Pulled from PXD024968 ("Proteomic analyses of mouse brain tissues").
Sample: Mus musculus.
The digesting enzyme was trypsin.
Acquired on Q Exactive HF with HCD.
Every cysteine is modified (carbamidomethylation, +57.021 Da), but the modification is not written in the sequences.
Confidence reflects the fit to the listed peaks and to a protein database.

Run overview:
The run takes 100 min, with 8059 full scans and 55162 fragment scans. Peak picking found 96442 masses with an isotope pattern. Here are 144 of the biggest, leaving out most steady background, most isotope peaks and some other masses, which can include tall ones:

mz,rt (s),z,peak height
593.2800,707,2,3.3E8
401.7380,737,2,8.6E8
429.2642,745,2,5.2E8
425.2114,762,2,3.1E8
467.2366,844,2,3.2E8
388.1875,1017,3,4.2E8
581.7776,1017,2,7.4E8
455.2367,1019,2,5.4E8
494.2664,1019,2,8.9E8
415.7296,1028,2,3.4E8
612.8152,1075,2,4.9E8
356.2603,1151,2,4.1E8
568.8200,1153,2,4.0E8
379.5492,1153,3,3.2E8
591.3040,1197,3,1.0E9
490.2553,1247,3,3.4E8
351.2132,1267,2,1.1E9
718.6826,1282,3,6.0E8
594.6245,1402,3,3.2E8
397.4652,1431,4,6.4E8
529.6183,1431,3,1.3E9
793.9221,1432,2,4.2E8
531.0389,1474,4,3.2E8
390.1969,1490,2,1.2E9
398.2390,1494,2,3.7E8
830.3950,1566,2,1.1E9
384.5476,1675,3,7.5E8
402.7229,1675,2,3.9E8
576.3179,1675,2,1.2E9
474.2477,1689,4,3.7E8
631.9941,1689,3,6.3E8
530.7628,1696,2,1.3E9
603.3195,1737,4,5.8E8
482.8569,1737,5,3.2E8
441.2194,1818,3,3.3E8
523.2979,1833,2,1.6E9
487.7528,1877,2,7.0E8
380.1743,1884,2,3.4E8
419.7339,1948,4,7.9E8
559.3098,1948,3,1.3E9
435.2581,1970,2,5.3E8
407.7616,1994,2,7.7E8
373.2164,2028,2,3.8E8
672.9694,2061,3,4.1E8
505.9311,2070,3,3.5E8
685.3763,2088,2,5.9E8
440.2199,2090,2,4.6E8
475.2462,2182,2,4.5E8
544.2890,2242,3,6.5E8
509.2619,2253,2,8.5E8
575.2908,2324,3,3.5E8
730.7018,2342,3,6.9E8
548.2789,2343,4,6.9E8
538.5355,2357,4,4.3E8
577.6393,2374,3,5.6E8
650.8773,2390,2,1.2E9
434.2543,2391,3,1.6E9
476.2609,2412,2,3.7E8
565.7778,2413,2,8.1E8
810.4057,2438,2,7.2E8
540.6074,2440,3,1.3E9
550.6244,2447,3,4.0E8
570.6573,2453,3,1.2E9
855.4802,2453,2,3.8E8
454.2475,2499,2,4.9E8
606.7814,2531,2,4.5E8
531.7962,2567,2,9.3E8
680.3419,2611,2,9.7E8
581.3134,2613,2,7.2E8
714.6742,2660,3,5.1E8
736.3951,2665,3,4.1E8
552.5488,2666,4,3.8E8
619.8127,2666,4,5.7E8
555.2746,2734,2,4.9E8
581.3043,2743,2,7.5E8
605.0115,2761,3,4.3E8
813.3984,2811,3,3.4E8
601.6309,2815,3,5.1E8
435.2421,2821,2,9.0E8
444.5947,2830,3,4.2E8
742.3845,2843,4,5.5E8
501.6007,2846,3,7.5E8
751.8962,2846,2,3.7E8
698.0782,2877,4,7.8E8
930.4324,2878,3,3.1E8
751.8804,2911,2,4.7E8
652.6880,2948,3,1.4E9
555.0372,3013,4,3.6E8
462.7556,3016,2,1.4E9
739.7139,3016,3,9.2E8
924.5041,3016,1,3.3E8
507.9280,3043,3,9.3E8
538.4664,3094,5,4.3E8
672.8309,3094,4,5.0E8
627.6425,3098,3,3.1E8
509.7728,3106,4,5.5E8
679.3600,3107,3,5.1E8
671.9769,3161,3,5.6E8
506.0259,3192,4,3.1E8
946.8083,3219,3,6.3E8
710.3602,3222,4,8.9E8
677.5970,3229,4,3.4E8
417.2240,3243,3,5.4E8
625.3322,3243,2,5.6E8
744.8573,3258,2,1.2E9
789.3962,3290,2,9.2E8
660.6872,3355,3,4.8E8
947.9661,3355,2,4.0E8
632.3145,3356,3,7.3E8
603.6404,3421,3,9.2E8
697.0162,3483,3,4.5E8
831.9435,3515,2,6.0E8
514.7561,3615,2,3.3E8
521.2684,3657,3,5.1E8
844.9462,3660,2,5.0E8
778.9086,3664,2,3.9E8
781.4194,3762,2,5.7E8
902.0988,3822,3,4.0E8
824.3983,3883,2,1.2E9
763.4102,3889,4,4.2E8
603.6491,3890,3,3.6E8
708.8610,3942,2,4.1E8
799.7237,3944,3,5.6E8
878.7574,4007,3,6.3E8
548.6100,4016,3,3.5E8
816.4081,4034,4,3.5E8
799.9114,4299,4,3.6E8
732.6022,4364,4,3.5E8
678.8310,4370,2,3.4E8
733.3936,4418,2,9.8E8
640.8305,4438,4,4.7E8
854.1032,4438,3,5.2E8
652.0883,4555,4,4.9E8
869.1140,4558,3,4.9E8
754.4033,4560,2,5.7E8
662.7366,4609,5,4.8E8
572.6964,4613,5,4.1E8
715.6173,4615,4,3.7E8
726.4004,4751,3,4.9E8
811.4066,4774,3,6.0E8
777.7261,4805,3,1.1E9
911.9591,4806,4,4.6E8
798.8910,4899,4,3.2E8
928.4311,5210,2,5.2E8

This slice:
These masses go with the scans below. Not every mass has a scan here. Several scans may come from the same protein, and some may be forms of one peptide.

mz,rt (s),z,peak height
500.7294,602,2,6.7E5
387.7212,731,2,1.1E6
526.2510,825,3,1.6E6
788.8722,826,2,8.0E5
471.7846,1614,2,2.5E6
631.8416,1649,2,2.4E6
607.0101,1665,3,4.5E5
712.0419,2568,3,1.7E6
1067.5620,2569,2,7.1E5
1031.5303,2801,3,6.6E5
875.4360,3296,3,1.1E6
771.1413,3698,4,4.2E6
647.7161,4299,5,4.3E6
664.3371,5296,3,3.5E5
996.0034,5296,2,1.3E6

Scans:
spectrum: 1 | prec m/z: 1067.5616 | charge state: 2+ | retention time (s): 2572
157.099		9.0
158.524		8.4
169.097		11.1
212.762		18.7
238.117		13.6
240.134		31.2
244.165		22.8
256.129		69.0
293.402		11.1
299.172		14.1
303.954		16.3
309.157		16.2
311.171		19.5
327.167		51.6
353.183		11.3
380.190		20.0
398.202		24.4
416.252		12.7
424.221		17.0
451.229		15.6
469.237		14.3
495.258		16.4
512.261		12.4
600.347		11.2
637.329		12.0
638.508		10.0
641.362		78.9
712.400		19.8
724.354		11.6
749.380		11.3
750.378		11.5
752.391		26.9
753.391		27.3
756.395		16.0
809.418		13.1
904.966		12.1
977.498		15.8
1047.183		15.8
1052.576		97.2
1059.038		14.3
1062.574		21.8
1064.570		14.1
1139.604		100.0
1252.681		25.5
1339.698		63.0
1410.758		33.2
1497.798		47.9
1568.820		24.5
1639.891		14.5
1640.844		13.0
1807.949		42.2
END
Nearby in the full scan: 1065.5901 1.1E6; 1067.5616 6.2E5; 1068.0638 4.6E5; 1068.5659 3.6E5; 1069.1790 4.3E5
Assignments: 244.17 y2, 416.25 y4, 641.36 y6, 712.40 y7, 1052.58 y11, 1139.60 y12, 1252.68 y13, 1339.70 y14, 1410.76 y15, 1497.80 y16, 1568.82 y17, 1639.89 y18, 1807.95 y20, 256.13 b3, 327.17 b4, 424.22 b5, 495.26 b6, 637.33 b8, 724.35 b9, 238.12 b3-H2O, 309.16 b4-H2O, 977.50 b12-H2O, 157.10 a2, 299.17 a4, 1059.04 precursor-NH3++, 169.10 int PA, 240.13 int PAA, 311.17 int AAPA, 398.20 int APQT, 469.24 int PAAASA
Best hit: SPAAPAAASASLSPATAAPQTAPK
Chance of being right: 99%
Other contenders: none found
Source protein: Nascent polypeptide-associated complex subunit alpha, muscle-specific form (Naca, P70670)

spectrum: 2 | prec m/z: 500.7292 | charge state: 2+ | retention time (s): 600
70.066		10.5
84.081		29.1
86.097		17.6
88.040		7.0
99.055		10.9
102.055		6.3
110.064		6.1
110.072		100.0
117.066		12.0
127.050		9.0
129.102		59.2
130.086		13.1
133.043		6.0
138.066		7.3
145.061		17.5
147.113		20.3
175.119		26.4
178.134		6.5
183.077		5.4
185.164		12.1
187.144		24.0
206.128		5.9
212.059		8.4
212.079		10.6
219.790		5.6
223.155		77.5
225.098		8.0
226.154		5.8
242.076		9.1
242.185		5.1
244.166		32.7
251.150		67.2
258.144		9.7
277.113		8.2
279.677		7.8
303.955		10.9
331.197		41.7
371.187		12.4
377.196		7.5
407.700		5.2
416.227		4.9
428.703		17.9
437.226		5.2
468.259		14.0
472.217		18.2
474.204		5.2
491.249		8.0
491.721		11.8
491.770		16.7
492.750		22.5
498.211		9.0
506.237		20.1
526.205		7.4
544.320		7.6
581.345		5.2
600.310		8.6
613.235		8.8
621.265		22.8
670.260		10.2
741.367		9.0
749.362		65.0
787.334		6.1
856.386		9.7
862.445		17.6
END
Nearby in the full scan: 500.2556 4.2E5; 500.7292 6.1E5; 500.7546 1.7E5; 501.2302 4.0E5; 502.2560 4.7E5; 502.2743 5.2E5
Assignments: 147.11 y1, 244.17 y2, 331.20 y3, 468.26 y4, 581.35 y5, 741.37 y6, 371.19 y6++, 856.39 y7, 428.70 y7++, 472.22 y8++, 145.06 b2, 670.26 b6, 129.10 y1-H2O, 130.09 y1-NH3, 226.15 y2-H2O, 127.05 b2-H2O, 242.08 b3-H2O, 117.07 a2, 491.72 precursor-H2O++, 498.21 int CLHS, 526.21 int DCLH, 70.07 Imm-P, 84.08 Imm-K-NH3, 86.10 Imm-L/I, 88.04 Imm-D, 110.07 Imm-H, 133.04 Imm-C(cam)
Best hit: GSDCLHSPK
Chance of being right: 99%
Other contenders: none found
Source protein: Nascent polypeptide-associated complex subunit alpha, muscle-specific form (Naca, P70670)

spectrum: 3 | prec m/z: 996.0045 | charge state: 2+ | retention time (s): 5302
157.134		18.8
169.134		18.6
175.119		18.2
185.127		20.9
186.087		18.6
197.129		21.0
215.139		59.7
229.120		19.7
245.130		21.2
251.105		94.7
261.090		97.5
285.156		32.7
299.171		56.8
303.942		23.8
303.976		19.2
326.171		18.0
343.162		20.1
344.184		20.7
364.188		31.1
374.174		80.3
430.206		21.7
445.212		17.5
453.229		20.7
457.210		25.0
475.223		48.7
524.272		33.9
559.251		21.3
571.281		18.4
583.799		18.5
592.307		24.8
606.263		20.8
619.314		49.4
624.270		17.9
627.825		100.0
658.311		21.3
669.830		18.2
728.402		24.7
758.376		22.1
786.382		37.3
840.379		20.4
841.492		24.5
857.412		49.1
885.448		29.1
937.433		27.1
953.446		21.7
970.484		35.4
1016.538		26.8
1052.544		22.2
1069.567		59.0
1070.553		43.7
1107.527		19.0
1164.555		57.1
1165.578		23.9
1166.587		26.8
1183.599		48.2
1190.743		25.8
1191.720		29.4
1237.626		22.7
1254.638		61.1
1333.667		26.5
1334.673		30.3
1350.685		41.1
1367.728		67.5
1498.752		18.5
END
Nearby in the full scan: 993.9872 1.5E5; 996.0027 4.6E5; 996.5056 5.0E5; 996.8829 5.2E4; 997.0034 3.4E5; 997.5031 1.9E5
Assignments: 251.11 y2, 364.19 y3, 624.27 y5, 185.13 b2, 857.41 b8, 970.48 b9, 1069.57 b10, 1183.60 b11, 592.31 b11++, 1254.64 b12, 627.83 b12++, 1367.73 b13, 1498.75 b14, 475.22 y4-H2O, 606.26 y5-H2O, 524.27 b5-NH3, 840.38 b8-NH3, 1052.54 b10-NH3, 1165.58 b11-H2O, 1166.59 b11-NH3, 583.80 b11-NH3++, 1237.63 b12-NH3, 619.31 b12-NH3++, 1350.69 b13-NH3, 157.13 a2, 186.09 int NA, 197.13 int LT-H2O, 215.14 int LT, 229.12 int DI, 245.13 int IM, 261.09 int ME, 285.16 int VNA, 299.17 int NAI, 343.16 int NDI, 374.17 int IME, 430.21 int NAIM, 445.21 int AIME
Best hit: ALKNNSNDIVNAIMELTM
Chance of being right: 99%
Other contenders: none found
Source protein: Nascent polypeptide-associated complex subunit alpha, muscle-specific form (Naca, P70670)

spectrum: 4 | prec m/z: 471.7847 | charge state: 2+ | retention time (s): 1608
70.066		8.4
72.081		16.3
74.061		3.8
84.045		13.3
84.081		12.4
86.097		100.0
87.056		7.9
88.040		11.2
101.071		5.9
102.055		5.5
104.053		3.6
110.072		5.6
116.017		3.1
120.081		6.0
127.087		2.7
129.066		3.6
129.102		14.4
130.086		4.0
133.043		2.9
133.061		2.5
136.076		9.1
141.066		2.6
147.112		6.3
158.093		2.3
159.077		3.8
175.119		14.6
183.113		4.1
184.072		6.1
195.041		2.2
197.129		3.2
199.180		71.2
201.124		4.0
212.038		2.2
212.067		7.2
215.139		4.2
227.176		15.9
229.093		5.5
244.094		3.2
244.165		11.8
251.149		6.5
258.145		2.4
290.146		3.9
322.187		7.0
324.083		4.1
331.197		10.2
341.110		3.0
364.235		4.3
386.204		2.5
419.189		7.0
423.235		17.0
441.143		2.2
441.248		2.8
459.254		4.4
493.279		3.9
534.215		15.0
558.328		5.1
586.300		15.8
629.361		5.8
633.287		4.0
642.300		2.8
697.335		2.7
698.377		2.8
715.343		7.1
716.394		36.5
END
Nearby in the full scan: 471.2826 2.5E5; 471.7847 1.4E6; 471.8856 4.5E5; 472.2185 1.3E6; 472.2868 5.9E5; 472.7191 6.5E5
Assignments: 147.11 y1, 244.17 y2, 331.20 y3, 459.25 y4, 558.33 y5, 629.36 y6, 716.39 y7, 227.18 b2, 129.10 y1-H2O, 130.09 y1-NH3, 441.25 y4-H2O, 698.38 y7-H2O, 199.18 a2, 141.07 int SA-H2O, 159.08 int SA, 183.11 int IS-H2O, 201.12 int IS, 258.15 int SAV, 386.20 int SAVQ, 70.07 Imm-P, 72.08 Imm-V, 84.05 Imm-Q-NH3, 84.08 Imm-K-NH3, 86.10 Imm-L/I, 101.07 Imm-Q
Best hit: LISAVQSPK
Chance of being right: 99%
Other contenders: none found
Source protein: Nascent polypeptide-associated complex subunit alpha, muscle-specific form (Naca, P70670)

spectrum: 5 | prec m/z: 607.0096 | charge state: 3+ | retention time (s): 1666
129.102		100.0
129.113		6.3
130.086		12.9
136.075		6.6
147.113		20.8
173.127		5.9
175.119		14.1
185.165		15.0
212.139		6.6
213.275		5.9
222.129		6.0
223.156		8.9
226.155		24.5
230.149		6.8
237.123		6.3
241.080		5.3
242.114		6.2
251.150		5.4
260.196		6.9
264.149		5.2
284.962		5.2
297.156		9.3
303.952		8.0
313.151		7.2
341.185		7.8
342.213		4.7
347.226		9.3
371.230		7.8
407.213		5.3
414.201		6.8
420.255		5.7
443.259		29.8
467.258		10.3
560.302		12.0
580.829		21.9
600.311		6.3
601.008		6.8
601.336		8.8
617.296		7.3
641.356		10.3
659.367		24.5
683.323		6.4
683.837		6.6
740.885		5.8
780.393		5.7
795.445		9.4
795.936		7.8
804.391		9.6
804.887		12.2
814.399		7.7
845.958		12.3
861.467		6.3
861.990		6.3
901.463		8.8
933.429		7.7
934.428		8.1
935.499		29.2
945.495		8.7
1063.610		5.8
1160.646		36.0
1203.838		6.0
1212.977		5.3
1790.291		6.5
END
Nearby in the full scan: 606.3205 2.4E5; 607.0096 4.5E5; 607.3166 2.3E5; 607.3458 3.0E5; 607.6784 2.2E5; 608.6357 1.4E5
Assignments: 147.11 y1, 260.20 y2, 347.23 y3, 935.50 y9, 1063.61 y10, 1160.65 y11, 580.83 y11++, 795.45 y16++, 845.96 y17++, 230.15 b2, 560.30 b6, 659.37 b7, 129.10 y1-H2O, 130.09 y1-NH3, 212.14 b2-H2O, 641.36 b7-H2O, 601.01 precursor-H2O+++, 601.34 precursor-NH3+++
Best hit: KTSATAVPKDTSATLSLK
Chance of being right: 99%
Other contenders: none found
Source protein: Nascent polypeptide-associated complex subunit alpha, muscle-specific form (Naca, P70670)

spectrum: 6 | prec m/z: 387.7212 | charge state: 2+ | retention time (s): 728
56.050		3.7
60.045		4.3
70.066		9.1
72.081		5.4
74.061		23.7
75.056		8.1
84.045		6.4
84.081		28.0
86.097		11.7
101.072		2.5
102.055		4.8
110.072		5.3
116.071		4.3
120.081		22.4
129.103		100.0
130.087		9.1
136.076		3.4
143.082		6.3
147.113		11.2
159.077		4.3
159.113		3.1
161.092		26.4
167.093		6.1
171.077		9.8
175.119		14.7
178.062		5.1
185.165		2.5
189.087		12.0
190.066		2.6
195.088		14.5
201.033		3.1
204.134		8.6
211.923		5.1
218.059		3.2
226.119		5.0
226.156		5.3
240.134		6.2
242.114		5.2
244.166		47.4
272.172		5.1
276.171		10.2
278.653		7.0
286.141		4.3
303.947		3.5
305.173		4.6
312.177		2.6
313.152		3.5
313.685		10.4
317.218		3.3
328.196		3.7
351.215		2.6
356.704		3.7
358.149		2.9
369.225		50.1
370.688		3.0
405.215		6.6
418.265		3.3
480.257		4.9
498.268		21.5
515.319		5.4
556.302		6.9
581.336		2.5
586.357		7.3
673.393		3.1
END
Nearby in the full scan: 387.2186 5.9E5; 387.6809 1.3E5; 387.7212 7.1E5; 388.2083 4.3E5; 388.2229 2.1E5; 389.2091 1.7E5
Assignments: 147.11 y1, 244.17 y2, 515.32 y5, 586.36 y6, 673.39 y7, 189.09 b2, 129.10 y1-H2O, 130.09 y1-NH3, 226.16 y2-H2O, 328.20 y7-H2O++, 171.08 b2-H2O, 242.11 b3-H2O, 74.06 a1, 161.09 a2, 60.05 Imm-S, 70.07 Imm-P, 72.08 Imm-V, 84.08 Imm-K-NH3
Best hit: TSATAVPK
Chance of being right: 99%
Other contenders: none found
Source protein: Nascent polypeptide-associated complex subunit alpha, muscle-specific form (Naca, P70670)

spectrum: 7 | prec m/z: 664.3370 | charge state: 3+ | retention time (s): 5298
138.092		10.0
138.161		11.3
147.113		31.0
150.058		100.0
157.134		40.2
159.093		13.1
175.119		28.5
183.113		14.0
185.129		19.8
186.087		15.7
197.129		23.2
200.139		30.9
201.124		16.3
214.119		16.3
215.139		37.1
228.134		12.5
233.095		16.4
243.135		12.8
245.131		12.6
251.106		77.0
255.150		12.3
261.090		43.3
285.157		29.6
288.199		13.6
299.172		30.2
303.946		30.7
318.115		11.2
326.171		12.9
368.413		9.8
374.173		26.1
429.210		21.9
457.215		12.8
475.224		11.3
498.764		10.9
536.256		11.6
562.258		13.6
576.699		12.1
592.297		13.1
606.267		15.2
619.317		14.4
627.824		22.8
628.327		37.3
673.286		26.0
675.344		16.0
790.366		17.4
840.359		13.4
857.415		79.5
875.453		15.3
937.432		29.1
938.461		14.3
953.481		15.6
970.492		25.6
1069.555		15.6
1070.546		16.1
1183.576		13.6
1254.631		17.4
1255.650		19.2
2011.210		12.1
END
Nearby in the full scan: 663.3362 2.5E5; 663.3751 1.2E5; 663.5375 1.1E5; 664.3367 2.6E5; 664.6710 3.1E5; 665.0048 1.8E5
The same neutral mass as scan 3, at another charge and at about the same time. Recurring here: scan 3's b2, b8, b9, b10, b11++, b12, b12++ and y2.
Assignments: 150.06 y1, 251.11 y2, 185.13 b2, 857.42 b8, 429.21 b8++, 970.49 b9, 1069.56 b10, 592.30 b11++, 1254.63 b12, 627.82 b12++, 233.10 y2-H2O, 475.22 y4-H2O, 606.27 y5-H2O, 953.48 b9-NH3, 619.32 b12-NH3++, 157.13 a2, 285.16 int VNA, 299.17 int NAI, 374.17 int IME
Best hit: ALKNNSNDIVNAIMELTM
Chance of being right: 90%
Other contenders: none found
Source protein: Nascent polypeptide-associated complex subunit alpha, muscle-specific form (Naca, P70670)

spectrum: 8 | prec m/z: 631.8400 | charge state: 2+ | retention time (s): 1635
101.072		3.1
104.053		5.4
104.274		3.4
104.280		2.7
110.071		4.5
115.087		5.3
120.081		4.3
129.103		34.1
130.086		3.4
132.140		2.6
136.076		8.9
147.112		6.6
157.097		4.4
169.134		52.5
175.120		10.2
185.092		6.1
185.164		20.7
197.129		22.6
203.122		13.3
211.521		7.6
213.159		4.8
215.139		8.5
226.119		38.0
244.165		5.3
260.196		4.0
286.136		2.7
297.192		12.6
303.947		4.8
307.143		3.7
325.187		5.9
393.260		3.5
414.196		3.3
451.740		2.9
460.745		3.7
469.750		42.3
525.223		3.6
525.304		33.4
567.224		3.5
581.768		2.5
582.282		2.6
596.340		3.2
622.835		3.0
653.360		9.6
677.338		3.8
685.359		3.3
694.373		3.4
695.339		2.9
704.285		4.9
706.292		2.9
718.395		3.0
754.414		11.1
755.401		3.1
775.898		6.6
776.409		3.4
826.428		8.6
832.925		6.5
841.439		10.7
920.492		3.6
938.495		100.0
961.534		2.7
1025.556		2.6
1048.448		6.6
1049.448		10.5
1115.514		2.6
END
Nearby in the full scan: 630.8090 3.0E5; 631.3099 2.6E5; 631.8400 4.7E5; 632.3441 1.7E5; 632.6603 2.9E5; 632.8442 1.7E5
Assignments: 147.11 y1, 244.17 y2, 525.30 y5, 596.34 y6, 653.36 y7, 754.41 y8, 841.44 y9, 938.50 y10, 469.75 y10++, 226.12 b3, 325.19 b4, 129.10 y1-H2O, 130.09 y1-NH3, 920.49 y10-H2O, 460.75 y10-H2O++, 101.07 a2, 297.19 a4, 622.84 precursor-H2O++, 157.10 int PS-CO, 169.13 int PV-CO, 185.09 int PS, 197.13 int PV, 414.20 int PSTGA
Best hit: GAPVPSTGAPPSPK
Chance of being right: 99%
Other contenders: none found
Source protein: Nascent polypeptide-associated complex subunit alpha, muscle-specific form (Naca, P70670)

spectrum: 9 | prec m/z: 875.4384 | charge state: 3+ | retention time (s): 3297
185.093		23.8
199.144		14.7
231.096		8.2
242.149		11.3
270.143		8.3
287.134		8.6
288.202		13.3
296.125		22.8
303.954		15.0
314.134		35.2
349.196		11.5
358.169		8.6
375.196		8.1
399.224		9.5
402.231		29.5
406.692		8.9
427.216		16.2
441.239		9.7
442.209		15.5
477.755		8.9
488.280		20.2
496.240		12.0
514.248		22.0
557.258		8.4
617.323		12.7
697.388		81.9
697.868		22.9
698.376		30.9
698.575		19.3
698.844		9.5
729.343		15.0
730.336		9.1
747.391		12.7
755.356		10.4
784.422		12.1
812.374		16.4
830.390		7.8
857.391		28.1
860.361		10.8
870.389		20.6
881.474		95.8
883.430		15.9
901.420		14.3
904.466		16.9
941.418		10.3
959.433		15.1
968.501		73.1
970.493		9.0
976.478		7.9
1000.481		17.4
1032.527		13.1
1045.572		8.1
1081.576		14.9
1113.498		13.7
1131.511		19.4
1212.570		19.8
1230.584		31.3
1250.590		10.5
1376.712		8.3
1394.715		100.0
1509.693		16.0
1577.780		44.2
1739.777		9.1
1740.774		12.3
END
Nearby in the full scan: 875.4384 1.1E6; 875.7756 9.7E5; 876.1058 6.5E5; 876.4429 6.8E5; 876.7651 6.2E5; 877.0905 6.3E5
Assignments: 402.23 y4, 697.39 y7, 349.20 y7++, 784.42 y8, 881.47 y9, 441.24 y9++, 968.50 y10, 1081.58 y11, 1394.72 y14, 697.87 y14++, 747.39 y15++, 231.10 b2, 860.36 b9, 959.43 b10, 1131.51 b12, 1230.58 b13, 1376.71 y14-H2O, 941.42 b10-H2O, 1113.50 b12-H2O, 1212.57 b13-H2O, 185.09 int PS, 270.14 int TPA, 296.13 int PSE-H2O, 314.13 int PSE, 427.22 int PSEI, 514.25 int PSEIS, 698.38 y14++ M+1
Best hit: ETPATSSEGVTAVPSEISPSPPTPASK
Chance of being right: 90%
Other contenders: none found
Source protein: Nascent polypeptide-associated complex subunit alpha, muscle-specific form (Naca, P70670)

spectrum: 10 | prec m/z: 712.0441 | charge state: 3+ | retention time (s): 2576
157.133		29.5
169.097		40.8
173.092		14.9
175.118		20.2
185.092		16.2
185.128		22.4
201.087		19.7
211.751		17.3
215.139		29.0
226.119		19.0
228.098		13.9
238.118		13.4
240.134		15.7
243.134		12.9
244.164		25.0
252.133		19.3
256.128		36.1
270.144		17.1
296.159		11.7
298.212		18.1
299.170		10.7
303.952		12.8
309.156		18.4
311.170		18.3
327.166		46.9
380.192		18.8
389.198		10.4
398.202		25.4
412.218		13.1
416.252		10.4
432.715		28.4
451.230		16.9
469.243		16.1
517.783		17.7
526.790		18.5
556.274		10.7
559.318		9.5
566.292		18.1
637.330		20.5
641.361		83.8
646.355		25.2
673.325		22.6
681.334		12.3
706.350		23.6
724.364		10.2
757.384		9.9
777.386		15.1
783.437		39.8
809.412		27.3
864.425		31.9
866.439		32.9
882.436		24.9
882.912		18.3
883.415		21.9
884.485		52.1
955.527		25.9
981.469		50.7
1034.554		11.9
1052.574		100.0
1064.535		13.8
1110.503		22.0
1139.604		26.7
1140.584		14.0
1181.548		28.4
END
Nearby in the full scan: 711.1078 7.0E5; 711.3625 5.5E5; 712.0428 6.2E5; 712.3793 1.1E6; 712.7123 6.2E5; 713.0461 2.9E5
Same neutral mass as scan 1, in a different charge state and at about the same time. Recurring here: scan 1's b4, b8, b9, y2, y4, y6, y11 and y12.
Assignments: 244.16 y2, 416.25 y4, 641.36 y6, 783.44 y8, 884.49 y9, 955.53 y10, 1052.57 y11, 526.79 y11++, 1139.60 y12, 185.09 b2, 256.13 b3, 327.17 b4, 566.29 b7, 637.33 b8, 724.36 b9, 882.44 b11, 1034.55 y11-H2O, 517.78 y11-H2O++, 238.12 b3-H2O, 309.16 b4-H2O, 706.35 b9-H2O, 777.39 b10-H2O, 864.43 b11-H2O, 1064.54 b13-H2O, 299.17 a4, 169.10 int PA, 173.09 int AT, 226.12 int PQ, 240.13 int PAA, 252.13 int PAT-H2O, 270.14 int PAT, 311.17 int AAPA, 398.20 int APQT, 412.22 int PATAA, 469.24 int PAAASA
Best hit: SPAAPAAASASLSPATAAPQTAPK
Chance of being right: 99%
Other contenders: none found
Source protein: Nascent polypeptide-associated complex subunit alpha, muscle-specific form (Naca, P70670)
Probable co-eluting peptide: ELAEDGYSGVEVR (2+), giving 175.12 y1, 243.13 b2, 559.32 y5, 646.36 y6, 809.41 y7, 866.44 y8, 981.47 y9, 1110.50 y10, 1181.55 y11

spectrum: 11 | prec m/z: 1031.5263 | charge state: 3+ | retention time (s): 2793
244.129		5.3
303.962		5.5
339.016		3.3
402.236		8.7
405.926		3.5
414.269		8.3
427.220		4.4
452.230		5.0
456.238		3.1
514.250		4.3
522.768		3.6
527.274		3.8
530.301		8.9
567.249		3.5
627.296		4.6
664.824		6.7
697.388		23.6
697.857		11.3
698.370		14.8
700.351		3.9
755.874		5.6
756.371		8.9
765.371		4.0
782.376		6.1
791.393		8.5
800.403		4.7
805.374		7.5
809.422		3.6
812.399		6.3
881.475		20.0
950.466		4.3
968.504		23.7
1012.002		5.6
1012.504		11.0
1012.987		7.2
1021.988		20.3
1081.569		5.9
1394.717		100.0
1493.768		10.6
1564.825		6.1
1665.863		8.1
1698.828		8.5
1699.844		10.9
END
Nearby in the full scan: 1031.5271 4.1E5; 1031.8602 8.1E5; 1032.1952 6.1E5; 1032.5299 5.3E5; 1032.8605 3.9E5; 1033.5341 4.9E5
Relative to scan 9, the neutral mass is about 468.26 Da heavier. The peaks in common include that scan's y4, y7, y9, y11, y14 and y14++. Shifted by that mass: that scan's b13 to 1698.83 (b18 here).
Assignments: 402.24 y4, 697.39 y7, 881.48 y9, 1081.57 y11, 1394.72 y14, 697.86 y14++, 1493.77 y15, 1564.83 y16, 1665.86 y17, 244.13 b3, 968.50 b10, 664.82 b14++, 800.40 b17++, 1698.83 b18, 627.30 b13-H2O++, 755.87 b16-H2O++, 756.37 b16-NH3++, 791.39 b17-H2O++, 427.22 int PSEI, 514.25 int PSEIS, 1699.84 b18 M+1
Best hit: TAAPKETPATSSEGVTAVPSEISPSPPTPASK
Chance of being right: 90%
Other contenders: none found
Source protein: Nascent polypeptide-associated complex subunit alpha, muscle-specific form (Naca, P70670)

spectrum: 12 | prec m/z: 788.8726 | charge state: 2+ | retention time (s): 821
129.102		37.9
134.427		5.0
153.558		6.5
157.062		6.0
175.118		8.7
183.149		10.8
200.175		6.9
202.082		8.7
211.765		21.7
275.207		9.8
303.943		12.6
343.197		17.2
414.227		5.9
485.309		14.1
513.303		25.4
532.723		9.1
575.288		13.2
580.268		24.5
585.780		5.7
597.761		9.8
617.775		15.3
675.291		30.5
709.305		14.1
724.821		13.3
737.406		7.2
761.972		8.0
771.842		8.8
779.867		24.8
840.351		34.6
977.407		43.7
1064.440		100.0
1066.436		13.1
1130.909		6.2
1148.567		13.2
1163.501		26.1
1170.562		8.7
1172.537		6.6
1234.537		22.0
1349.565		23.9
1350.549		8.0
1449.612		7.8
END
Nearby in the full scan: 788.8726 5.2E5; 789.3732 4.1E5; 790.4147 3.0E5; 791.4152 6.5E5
Assignments: 175.12 y1, 580.27 y6, 709.31 y7, 840.35 y8, 977.41 y9, 1064.44 y10, 532.72 y10++, 1163.50 y11, 1234.54 y12, 617.78 y12++, 1349.57 y13, 675.29 y13++, 724.82 y14++, 343.20 b3, 414.23 b4, 513.30 b5, 200.18 a2, 485.31 a5, 779.87 precursor-H2O++
Best hit: KVDAVSHMESSGSSR
Chance of being right: 99%
Other contenders: none found
Source protein: Nascent polypeptide-associated complex subunit alpha, muscle-specific form (Naca, P70670)

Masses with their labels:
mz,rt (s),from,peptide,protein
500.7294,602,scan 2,GSDCLHSPK,Naca
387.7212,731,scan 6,TSATAVPK,Naca
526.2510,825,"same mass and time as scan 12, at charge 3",KVDAVSHMESSGSSR,Naca
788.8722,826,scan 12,KVDAVSHMESSGSSR,Naca
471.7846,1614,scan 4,LISAVQSPK,Naca
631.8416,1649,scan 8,GAPVPSTGAPPSPK,Naca
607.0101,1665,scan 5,KTSATAVPKDTSATLSLK,Naca
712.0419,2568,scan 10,SPAAPAAASASLSPATAAPQTAPK,Naca
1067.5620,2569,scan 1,SPAAPAAASASLSPATAAPQTAPK,Naca
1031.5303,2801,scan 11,TAAPKETPATSSEGVTAVPSEISPSPPTPASK,Naca
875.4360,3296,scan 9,ETPATSSEGVTAVPSEISPSPPTPASK,Naca
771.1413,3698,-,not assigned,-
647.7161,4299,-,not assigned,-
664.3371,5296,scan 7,ALKNNSNDIVNAIMELTM,Naca
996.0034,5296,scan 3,ALKNNSNDIVNAIMELTM,Naca

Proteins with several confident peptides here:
- Scans 1, 2, 3, 4, 5, 6, 7, 8, 9, 10, 11 and 12: 10 peptides of Nascent polypeptide-associated complex subunit alpha, muscle-specific form (Naca, P70670). These scans cover residues 665-679, 754-767, 802-810, 825-842, 1233-1264, 1647-1670, 1863-1871 and 2170-2187 of its 2187 residues.